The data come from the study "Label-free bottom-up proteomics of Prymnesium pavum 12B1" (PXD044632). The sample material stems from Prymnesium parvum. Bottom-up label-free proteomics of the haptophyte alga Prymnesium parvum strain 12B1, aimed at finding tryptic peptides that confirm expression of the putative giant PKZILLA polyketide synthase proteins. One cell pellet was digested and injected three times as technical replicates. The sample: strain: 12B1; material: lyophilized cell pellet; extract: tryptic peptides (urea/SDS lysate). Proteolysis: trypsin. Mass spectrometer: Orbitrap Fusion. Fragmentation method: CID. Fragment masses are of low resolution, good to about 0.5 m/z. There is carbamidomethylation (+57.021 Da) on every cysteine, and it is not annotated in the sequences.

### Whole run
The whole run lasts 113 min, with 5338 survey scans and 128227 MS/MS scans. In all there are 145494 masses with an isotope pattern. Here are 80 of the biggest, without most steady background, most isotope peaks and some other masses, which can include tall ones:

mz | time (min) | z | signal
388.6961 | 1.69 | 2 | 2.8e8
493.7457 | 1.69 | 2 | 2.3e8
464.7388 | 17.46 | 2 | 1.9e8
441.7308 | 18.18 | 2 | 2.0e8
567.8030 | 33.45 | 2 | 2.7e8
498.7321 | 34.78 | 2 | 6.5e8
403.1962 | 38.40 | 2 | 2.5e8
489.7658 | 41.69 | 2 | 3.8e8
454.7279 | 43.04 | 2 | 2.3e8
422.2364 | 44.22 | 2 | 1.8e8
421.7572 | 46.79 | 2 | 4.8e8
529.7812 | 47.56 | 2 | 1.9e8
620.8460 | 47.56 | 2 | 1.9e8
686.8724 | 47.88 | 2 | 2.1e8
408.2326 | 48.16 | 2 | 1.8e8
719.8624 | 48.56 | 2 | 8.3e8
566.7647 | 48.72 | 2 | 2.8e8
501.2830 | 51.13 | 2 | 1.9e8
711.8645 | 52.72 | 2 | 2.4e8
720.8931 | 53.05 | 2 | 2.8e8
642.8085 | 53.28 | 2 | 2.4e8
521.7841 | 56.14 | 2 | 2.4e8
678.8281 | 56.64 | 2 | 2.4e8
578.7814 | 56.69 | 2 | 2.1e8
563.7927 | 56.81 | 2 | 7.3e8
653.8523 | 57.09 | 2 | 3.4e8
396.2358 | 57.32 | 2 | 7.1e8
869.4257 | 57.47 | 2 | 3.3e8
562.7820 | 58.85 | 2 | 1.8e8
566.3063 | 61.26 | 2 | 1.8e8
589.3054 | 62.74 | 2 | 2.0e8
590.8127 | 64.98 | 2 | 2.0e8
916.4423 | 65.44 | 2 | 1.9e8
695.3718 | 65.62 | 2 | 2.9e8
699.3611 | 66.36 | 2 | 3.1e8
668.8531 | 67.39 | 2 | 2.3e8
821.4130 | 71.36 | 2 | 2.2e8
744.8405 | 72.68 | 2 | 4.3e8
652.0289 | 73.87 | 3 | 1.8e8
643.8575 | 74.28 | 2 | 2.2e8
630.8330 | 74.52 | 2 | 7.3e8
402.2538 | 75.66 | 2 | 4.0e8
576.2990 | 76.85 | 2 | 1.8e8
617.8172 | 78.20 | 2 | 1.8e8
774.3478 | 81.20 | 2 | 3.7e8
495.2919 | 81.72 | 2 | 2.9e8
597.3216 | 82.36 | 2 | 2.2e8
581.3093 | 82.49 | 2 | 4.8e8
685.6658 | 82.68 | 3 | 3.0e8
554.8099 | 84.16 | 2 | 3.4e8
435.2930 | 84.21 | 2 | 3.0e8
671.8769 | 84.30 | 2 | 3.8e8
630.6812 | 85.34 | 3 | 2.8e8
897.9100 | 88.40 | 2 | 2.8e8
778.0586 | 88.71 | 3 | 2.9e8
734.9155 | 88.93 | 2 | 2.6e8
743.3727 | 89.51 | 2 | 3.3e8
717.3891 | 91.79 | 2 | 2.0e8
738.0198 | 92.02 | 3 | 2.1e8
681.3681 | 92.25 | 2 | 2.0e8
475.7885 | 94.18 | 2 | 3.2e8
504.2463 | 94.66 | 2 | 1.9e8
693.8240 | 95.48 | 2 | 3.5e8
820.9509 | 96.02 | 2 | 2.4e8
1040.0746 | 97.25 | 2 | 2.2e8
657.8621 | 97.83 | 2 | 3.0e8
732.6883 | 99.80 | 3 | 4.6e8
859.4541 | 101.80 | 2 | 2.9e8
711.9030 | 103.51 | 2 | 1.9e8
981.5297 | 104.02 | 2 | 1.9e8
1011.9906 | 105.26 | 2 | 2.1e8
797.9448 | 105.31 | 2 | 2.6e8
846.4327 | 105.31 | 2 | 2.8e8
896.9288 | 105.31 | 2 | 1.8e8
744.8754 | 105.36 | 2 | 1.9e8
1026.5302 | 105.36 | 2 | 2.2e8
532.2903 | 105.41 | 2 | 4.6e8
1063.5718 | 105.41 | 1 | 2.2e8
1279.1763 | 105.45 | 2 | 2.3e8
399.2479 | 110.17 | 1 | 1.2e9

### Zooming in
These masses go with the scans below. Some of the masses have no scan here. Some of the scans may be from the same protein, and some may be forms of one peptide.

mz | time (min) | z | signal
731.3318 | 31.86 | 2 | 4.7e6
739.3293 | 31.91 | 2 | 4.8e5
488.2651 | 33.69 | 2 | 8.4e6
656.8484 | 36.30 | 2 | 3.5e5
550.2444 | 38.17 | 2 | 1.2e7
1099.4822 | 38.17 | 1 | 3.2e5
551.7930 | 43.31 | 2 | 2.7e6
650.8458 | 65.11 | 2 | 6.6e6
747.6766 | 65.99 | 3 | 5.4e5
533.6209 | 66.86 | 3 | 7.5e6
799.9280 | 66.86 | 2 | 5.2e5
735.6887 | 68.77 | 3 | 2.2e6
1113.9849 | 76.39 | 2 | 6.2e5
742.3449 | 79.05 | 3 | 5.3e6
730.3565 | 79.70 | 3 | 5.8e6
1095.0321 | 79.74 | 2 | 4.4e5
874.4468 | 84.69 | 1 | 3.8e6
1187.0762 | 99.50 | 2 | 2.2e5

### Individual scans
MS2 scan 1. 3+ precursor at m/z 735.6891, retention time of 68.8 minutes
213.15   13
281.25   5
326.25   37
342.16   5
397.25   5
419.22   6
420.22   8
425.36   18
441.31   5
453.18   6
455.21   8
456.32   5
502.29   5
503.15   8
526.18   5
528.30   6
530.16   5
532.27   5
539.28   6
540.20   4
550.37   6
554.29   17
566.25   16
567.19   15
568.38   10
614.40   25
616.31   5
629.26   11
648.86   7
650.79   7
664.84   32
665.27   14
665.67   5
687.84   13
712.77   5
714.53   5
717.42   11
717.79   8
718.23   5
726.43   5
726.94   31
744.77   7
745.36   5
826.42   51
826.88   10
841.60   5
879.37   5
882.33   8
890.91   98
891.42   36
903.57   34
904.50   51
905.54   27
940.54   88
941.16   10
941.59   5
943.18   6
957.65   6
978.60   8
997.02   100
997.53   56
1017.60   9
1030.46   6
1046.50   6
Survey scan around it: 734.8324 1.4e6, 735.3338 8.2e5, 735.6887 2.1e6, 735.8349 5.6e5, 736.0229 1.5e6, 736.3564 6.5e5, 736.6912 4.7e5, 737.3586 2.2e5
Assignment: IVLVEYNM[+15.9949]PNHPSGVGGYDK - 99%
What each peak is: y18++ (997.02), y16++ or b17++ (890.91), y17++ (940.54), y15++ (826.42), b3+ (326.25), y12++ (614.40), b4+ (425.36), b5+ (554.29), y11++ (566.25), y18+++ (665.27), b2+ (213.15), y13++ (687.84), b6+ (717.42), b8+ (978.60), y14++ (744.77), y5+ (539.28), y19++ (1046.50), y9+ (879.37)

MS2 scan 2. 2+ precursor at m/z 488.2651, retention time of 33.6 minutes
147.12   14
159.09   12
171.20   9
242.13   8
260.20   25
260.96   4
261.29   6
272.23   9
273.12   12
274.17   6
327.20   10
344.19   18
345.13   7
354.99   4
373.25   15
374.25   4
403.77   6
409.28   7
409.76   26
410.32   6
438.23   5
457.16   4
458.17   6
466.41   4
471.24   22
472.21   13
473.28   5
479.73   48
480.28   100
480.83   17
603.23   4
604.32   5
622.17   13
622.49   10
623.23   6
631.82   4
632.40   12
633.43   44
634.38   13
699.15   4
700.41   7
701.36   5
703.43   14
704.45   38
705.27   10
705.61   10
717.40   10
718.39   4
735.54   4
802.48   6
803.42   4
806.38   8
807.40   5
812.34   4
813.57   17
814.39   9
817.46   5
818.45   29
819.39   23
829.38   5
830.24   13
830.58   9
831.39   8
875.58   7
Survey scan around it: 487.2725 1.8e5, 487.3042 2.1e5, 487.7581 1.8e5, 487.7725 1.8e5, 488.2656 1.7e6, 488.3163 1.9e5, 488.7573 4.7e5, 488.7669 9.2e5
Assignment: TGNACVIIK - 99%
What each peak is: prec-H2O++ (479.73), y2+ (260.20), b4+ (344.19), y3+ (373.25), y6+ (703.43), y1+ (147.12), b3+ (273.12), y5+ (632.40), b2+ (159.09), b4-NH3+ (327.20), y2-H2O+ (242.13), y7++ (409.28), b8+ (829.38), y7+ (817.46), b6+ (603.23), y3+ isotope (374.25), b8-NH3+ (812.34)

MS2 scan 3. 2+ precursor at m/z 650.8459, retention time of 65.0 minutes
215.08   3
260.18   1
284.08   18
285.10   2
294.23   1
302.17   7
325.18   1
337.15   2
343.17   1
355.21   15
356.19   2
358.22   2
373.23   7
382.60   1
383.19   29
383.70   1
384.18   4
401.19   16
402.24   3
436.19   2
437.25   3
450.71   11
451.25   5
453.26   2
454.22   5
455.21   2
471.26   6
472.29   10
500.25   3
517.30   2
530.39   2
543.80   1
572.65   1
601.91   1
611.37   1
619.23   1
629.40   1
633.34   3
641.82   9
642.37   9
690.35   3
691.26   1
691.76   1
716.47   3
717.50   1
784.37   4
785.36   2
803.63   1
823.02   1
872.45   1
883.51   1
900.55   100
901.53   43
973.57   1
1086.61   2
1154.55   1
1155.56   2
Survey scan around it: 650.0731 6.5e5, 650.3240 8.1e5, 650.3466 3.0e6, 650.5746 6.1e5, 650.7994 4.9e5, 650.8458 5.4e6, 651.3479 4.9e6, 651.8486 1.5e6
Assignment: VDSVPICNGVIK - 99%
What each peak is: y8+ (900.55), y8+ isotope (901.53), b4-H2O+ (383.19), b3-H2O+ (284.08), b4+ (401.19), y8++ (450.71), prec-H2O++ (641.82), b3+ (302.17), a4+ (373.23), y9++ (500.25), b2+ (215.08), y6+ (690.35), b6+ (611.37), b11+ (1154.55), y2+ (260.18), y6+ isotope (691.26)

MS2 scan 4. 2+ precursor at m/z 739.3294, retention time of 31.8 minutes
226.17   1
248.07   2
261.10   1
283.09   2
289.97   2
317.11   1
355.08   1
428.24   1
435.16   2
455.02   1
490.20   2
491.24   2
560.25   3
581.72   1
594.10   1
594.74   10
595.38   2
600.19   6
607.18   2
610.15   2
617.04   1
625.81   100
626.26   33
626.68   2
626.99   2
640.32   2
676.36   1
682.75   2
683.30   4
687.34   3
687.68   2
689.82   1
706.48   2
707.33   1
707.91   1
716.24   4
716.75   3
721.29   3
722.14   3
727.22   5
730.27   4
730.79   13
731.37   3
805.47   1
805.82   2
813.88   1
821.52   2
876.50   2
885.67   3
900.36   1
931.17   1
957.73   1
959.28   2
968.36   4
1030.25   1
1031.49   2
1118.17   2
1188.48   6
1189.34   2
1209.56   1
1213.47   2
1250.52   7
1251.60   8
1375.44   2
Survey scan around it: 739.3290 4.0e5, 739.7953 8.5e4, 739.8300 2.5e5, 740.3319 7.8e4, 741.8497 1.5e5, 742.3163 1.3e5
Assignment: INPGQM[+15.9949]SNEDQTK - 98%
What each peak is: y11++ (625.81), y11+ (1250.52), b7-NH3+ (727.22), prec-H2O++ (730.27), y8+ (968.36), y7+ (821.52)

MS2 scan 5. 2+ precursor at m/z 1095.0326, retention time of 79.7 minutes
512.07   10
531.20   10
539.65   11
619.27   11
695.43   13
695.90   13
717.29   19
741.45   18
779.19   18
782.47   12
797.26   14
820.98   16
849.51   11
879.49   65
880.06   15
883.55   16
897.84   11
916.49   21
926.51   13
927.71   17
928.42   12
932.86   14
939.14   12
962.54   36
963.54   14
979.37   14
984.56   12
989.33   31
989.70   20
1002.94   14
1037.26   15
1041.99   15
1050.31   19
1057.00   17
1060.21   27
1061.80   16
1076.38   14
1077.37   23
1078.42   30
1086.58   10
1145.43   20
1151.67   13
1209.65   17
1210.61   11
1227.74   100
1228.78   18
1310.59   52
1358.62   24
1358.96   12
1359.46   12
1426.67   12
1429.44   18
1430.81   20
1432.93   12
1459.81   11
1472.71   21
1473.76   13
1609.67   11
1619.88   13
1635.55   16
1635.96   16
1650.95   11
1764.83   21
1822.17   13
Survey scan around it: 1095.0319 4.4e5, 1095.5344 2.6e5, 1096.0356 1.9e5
Against scan 1, the neutral mass is about 15.99 Da lighter. The peaks in common include that scan's y9+. Moved by the same mass, divided by the ion's charge: that scan's b8+ to 962.54, y18++ to 989.33.
Assignment: IVLVEYNMPNHPSGVGGYDK - 99%
What each peak is: y12+ (1227.74), y9+ (879.49), b11+ (1310.59), b8+ (962.54), y18++ (989.33), y13+ (1358.62), y16+ (1764.83), y14+ (1472.71), y12+ isotope (1228.78), b8+ isotope (963.54), y7+ (695.43), y14+ isotope (1473.76), y8+ (782.47), b15+ (1650.95)

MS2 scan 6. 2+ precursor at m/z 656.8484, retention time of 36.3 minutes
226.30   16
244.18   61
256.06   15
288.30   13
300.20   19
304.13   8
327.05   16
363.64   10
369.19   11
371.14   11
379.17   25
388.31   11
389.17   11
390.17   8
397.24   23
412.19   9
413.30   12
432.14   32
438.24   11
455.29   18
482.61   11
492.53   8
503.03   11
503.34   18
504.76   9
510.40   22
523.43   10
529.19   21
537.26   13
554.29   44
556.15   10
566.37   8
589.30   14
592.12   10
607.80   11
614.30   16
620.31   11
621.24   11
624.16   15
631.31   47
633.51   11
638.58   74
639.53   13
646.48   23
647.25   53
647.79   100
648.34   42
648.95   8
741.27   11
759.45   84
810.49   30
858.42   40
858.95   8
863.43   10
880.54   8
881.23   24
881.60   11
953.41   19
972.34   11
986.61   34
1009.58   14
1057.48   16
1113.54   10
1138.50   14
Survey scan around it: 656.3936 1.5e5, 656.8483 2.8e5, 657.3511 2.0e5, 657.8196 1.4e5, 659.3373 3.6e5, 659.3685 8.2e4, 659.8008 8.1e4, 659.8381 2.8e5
Assignment: AALAQVQQAQER - 99%
What each peak is: prec-H2O++ (647.79), y6+ (759.45), y5+ (631.31), b6+ (554.29), y7+ (858.42), y8+ (986.61), y3+ (432.14), b8+ (810.49), y4+ (503.34), b5+ (455.29), y9+ (1057.48), b4+ (327.05), y5-NH3+ (614.30), b3+ (256.06), b11+ (1138.50), b10+ (1009.58), b6-NH3+ (537.26), b9+ (881.60), b5-NH3+ (438.24), b9-H2O+ (863.43), y2+ (304.13)

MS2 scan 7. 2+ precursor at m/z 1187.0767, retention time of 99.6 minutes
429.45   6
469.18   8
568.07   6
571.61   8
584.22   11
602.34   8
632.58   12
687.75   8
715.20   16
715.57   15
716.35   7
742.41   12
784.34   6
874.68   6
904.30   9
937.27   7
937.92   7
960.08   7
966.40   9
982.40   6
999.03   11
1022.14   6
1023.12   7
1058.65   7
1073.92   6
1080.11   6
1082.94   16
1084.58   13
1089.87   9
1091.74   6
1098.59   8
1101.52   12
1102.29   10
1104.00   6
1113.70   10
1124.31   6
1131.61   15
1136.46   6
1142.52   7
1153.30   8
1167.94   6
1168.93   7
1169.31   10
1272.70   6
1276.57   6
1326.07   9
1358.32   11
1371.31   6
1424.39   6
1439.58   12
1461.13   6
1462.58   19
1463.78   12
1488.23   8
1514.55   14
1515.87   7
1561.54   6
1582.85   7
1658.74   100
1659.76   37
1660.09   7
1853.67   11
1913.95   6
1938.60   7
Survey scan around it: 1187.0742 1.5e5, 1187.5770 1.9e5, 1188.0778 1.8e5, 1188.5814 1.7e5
Assignment: ECIAAGIPVWSSPDVQIQM[+15.9949]GAK - 90%
What each peak is: y15+ (1658.74), y15+ isotope (1659.76), y13+ (1462.58), b7+ (715.20), y13+ isotope (1463.78), b6-H2O+ (584.22), y21-H2O++ (1113.70), b6+ (602.34), b15+ (1582.85), y12+ (1276.57), y14+ (1561.54), a8+ (784.34)

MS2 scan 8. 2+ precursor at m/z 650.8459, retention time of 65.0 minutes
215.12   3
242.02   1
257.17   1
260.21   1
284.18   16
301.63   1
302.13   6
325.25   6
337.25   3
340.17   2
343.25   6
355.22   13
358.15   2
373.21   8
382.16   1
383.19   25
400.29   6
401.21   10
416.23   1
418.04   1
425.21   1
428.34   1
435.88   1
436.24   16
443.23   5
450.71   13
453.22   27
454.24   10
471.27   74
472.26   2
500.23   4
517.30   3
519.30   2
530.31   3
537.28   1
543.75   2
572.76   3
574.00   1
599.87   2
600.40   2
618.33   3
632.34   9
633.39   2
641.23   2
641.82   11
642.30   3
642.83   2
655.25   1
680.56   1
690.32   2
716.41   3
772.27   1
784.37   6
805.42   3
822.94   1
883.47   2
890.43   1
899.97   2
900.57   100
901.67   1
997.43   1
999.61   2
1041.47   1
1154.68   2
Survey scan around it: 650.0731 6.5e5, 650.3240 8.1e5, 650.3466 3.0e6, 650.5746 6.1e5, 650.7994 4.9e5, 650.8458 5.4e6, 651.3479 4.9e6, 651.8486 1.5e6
The same precursor as scan 3 and at about the same time. The peaks in common include that scan's b2+, b3+, b4+, y2+, y6+, y8+, y8++ and y9++.
Assignment: VDSVPICNGVIK - 99%
What each peak is: y8+ (900.57), b4-H2O+ (383.19), b3-H2O+ (284.18), y8++ (450.71), prec-H2O++ (641.82), b4+ (401.21), a4+ (373.21), b3+ (302.13), y9++ (500.23), y5+ (530.31), b2+ (215.12), y6+ (690.32), y9+ (999.61), y8-NH3+ (883.47), y8+ isotope (901.67), y2+ (260.21)

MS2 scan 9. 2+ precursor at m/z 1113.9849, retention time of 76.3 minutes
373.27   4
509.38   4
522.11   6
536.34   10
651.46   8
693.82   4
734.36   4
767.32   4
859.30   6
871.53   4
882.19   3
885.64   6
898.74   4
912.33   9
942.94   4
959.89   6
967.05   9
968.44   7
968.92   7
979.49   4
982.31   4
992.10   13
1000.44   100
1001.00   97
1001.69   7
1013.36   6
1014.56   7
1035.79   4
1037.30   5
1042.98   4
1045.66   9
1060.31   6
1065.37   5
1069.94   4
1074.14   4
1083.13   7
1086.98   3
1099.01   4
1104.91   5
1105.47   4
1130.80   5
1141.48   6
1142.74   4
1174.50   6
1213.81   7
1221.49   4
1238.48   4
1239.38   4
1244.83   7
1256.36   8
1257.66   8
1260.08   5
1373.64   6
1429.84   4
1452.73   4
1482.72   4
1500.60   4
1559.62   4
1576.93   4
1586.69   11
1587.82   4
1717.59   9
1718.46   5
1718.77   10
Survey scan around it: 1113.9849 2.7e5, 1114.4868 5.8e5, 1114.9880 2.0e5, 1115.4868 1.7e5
Assignment: INPGQMSNEDQTNFDTLM[+15.9949]R - 99%
What each peak is: y17++ (1000.44), y13+ (1586.69), y4+ (536.34), y14+ (1717.59), y7+ (912.33), y10+ (1256.36), y5+ (651.46), y14++ (859.30), y8+ (1013.36), y9+ (1141.48), y14+ isotope (1718.46), prec-H2O++ (1104.91), b14-NH3+ (1559.62), y10-H2O+ (1238.48), y12-NH3+ (1482.72), y13+ isotope (1587.82)

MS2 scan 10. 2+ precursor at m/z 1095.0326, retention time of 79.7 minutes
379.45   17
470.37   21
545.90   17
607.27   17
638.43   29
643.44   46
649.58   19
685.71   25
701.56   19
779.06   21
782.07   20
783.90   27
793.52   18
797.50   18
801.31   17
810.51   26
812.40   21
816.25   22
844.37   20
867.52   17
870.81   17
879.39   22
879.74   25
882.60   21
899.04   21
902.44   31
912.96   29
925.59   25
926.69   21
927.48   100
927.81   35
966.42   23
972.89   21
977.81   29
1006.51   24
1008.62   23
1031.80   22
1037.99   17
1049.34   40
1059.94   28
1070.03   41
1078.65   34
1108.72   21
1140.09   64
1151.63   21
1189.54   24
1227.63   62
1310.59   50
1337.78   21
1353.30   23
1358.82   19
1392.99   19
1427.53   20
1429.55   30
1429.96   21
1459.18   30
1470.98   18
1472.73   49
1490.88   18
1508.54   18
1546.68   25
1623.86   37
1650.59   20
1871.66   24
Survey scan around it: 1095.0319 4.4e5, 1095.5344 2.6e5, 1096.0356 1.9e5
The same precursor as scan 5 and at about the same time. The peaks in common include that scan's b11+, y9+, y12+, y13+ and y14+.
Assignment: IVLVEYNMPNHPSGVGGYDK - 90%
What each peak is: y12+ (1227.63), b11+ (1310.59), y14+ (1472.73), y6+ (638.43), y9+ (879.74), y13+ (1358.82)

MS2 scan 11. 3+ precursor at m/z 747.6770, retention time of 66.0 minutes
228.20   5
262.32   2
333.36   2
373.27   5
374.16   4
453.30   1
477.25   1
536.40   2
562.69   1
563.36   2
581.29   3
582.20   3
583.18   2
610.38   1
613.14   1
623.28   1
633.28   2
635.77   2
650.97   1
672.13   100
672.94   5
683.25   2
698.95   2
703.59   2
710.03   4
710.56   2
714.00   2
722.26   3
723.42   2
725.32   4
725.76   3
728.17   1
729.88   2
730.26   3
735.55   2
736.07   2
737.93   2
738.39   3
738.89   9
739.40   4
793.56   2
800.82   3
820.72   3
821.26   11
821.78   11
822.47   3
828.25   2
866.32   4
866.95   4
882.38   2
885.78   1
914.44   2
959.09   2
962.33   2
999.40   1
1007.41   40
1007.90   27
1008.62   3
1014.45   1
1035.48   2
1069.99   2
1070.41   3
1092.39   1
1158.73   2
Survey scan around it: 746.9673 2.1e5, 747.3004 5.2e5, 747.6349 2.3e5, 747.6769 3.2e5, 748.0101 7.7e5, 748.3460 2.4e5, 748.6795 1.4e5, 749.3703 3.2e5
Assignment: INPGQMSNEDQTKFDTLM[+15.9949]R - 99%
What each peak is: y17+++ (672.13), y17++ (1007.41), b2+ (228.20), y14++ (866.32), y13++ (800.82), b13++ (722.26), y16++ (959.09)

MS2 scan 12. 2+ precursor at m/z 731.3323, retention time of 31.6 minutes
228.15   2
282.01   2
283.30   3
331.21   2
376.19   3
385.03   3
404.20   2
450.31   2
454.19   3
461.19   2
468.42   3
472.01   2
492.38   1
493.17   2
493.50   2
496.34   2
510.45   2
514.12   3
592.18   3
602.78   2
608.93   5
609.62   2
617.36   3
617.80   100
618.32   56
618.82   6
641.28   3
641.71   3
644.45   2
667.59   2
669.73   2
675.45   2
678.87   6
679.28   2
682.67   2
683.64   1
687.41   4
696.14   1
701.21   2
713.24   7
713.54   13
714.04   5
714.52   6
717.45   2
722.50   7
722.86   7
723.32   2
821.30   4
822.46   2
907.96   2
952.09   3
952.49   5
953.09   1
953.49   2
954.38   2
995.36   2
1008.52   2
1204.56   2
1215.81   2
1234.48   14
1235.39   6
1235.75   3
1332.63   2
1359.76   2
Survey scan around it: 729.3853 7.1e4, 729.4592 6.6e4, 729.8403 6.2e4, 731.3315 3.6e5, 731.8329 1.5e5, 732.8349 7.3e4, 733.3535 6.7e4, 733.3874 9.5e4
Against scan 4, the neutral mass is about 15.99 Da lighter. Shared peaks include that scan's y7+. Shifted by that mass, divided by the ion's charge: scan 4's y8+ to 952.49, y11+ to 1234.48, y11++ to 617.80.
Assignment: INPGQMSNEDQTK - 90%
What each peak is: y11++ (617.80), y11+ (1234.48), prec-H2O++ (722.50), y11+ isotope (1235.39), y8+ (952.49), y7+ (821.30), y3+ (376.19), b6+ (641.28), b5-NH3+ (493.17), b9-NH3+ (954.38), y7+ isotope (822.46)

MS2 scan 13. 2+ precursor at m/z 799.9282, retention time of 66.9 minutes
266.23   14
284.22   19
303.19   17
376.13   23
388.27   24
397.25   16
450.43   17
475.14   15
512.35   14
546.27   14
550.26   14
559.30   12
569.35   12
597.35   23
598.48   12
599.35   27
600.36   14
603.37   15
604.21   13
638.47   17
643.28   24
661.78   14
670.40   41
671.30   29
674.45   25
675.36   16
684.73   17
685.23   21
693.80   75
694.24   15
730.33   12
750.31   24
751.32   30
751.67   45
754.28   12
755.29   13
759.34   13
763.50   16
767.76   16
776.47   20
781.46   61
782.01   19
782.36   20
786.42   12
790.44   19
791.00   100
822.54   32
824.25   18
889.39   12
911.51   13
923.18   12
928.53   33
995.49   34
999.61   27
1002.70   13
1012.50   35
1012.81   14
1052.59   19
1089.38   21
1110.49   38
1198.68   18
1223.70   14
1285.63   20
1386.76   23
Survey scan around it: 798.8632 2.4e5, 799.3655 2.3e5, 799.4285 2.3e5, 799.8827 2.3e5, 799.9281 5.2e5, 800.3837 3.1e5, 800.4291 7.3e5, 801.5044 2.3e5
Assignment: VLTSGETCLQLIHK - 99%
What each peak is: prec-H2O++ (791.00), y12++ (693.80), y6+ (751.67), b7-H2O+ (670.40), y8+ (1012.50), y8-NH3+ (995.49), y13++ (750.31), y11++ (643.28), y12+ (1386.76), b10+ (1089.38), y11+ (1285.63), y2+ (284.22), y10+ (1198.68), y5+ (638.47), y3+ (397.25), y7+ (911.51), b6-H2O+ (569.35), a6+ (559.30)

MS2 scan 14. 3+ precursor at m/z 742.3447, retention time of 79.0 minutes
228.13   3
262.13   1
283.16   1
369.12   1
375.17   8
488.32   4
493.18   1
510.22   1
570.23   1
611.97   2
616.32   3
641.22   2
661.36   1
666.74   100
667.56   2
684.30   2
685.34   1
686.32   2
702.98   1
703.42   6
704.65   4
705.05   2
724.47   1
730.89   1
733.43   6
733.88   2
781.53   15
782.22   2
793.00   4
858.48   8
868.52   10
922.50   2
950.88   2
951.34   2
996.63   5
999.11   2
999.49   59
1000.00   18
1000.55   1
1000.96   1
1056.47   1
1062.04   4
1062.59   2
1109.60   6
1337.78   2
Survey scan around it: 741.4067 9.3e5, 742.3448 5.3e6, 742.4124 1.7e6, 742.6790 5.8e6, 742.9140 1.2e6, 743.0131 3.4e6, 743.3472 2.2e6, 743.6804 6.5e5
Compared with scan 11, this peptide measures about 16.00 Da lighter. Recurring here: scan 11's b2+. Shifted by that mass, divided by the ion's charge: scan 11's y13++ to 793.00, y14++ to 858.48, y16++ to 950.88, y17++ to 999.49, y17+++ to 666.74.
Assignment: INPGQMSNEDQTKFDTLMR - 90%
What each peak is: y17+++ (666.74), y17++ (999.49), y14++ (858.48), y13++ (793.00), b2+ (228.13), y15++ (922.50), y16++ (950.88), y18+++ (705.05)

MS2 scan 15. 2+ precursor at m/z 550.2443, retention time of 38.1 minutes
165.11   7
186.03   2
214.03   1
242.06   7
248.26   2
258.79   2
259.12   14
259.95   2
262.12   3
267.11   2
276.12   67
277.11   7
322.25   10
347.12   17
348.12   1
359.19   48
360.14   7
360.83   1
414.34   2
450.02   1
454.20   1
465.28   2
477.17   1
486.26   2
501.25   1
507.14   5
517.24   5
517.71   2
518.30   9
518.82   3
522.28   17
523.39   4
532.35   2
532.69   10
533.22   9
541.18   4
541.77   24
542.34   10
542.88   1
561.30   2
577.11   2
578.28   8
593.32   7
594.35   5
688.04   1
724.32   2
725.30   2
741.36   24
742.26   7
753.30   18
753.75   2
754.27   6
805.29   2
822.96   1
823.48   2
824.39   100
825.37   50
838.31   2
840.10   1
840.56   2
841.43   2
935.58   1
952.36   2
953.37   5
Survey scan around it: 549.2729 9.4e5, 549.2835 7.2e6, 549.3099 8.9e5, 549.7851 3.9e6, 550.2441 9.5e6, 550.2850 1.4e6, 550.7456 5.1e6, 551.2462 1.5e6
Assignment: FQACAYPDK - 99%
What each peak is: y7+ (824.39), b2+ (276.12), y7+ isotope (825.37), y3+ (359.19), b6+ (741.36), y6+ (753.30), y4+ (522.28), b3+ (347.12), b2-NH3+ (259.12), b5+ (578.28), y3+ isotope (360.14), b6+ isotope (742.26), y5+ (593.32), b8+ (953.37), b4+ (507.14), y4+ isotope (523.39), prec-H2O++ (541.18), y2+ (262.12), b7+ (838.31)

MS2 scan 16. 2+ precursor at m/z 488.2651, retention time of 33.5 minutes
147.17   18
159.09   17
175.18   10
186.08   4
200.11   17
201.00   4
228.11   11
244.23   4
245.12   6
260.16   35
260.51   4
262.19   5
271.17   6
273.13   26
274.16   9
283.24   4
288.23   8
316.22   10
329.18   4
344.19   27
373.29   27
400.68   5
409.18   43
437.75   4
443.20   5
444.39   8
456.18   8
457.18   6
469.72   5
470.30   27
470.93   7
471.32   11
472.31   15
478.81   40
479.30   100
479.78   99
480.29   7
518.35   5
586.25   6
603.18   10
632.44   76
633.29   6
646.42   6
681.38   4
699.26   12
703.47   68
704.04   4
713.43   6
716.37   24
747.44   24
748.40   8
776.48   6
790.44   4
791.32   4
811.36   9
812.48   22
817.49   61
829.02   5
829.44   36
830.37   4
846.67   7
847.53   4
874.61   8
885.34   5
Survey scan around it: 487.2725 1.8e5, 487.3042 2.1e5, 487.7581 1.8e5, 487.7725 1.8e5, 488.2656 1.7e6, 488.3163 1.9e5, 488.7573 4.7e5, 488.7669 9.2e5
The same precursor as scan 2 and at about the same time. Recurring here: that scan's b8+, y1+, y2+, y3+, y5+, y6+, y7+ and y7++.
Assignment: TGNACVIIK - 99%
What each peak is: prec-H2O++ (479.30), y5+ (632.44), y6+ (703.47), y7+ (817.49), y7++ (409.18), b8+ (829.44), y2+ (260.16), b4+ (344.19), y3+ (373.29), b3+ (273.13), b7+ (716.37), b8-NH3+ (812.48), y1+ (147.17), b2+ (159.09), y4+ (472.31), b7-NH3+ (699.26), a4+ (316.22), b6+ (603.18), b8-H2O+ (811.36), y8+ (874.61), y5+ isotope (633.29), a3+ (245.12), b6-NH3+ (586.25), y8++ (437.75), b8+ isotope (830.37)

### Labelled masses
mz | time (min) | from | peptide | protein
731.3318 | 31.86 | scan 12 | INPGQMSNEDQTK | DUF6815 domain-containing protein (A0AB34JDR4)
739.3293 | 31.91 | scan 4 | INPGQM[+15.9949]SNEDQTK | DUF6815 domain-containing protein (A0AB34JDR4)
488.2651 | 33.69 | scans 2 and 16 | TGNACVIIK | DUF6815 domain-containing protein (A0AB34JDR4)
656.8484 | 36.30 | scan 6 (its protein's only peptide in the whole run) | AALAQVQQAQER | Nucleosome assembly protein (A0AB34IAG3) (rests on one peptide)
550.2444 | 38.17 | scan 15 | FQACAYPDK | DUF6815 domain-containing protein (A0AB34JDR4)
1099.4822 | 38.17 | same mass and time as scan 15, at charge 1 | FQACAYPDK | DUF6815 domain-containing protein (A0AB34JDR4)
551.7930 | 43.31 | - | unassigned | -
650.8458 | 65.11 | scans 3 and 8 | VDSVPICNGVIK | DUF6815 domain-containing protein (A0AB34JDR4)
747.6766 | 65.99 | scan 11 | INPGQMSNEDQTKFDTLM[+15.9949]R | DUF6815 domain-containing protein (A0AB34JDR4)
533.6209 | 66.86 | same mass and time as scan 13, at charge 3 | VLTSGETCLQLIHK | DUF6815 domain-containing protein (A0AB34JDR4)
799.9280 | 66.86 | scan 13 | VLTSGETCLQLIHK | DUF6815 domain-containing protein (A0AB34JDR4)
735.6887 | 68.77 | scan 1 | IVLVEYNM[+15.9949]PNHPSGVGGYDK | DUF6815 domain-containing protein (A0AB34JDR4)
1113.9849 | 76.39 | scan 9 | INPGQMSNEDQTNFDTLM[+15.9949]R | DUF6815 domain-containing protein (A0AB34JDR4)
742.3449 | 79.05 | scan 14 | INPGQMSNEDQTKFDTLMR | DUF6815 domain-containing protein (A0AB34JDR4)
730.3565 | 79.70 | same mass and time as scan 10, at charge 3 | IVLVEYNMPNHPSGVGGYDK | DUF6815 domain-containing protein (A0AB34JDR4)
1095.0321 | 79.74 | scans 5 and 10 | IVLVEYNMPNHPSGVGGYDK | DUF6815 domain-containing protein (A0AB34JDR4)
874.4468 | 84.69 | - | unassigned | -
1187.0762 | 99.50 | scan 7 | ECIAAGIPVWSSPDVQIQM[+15.9949]GAK | DUF6815 domain-containing protein (A0AB34JDR4)

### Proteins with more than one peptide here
- Scans 1, 2, 3, 4, 5, 7, 8, 9, 10, 11, 12, 13, 14, 15 and 16: 9 peptides of DUF6815 domain-containing protein (AB1Y20_023403, A0AB34JDR4). These scans cover residues 433-441, 502-521, 528-548, 571-589, 756-769 and 1007-1047 of its 1337 residues.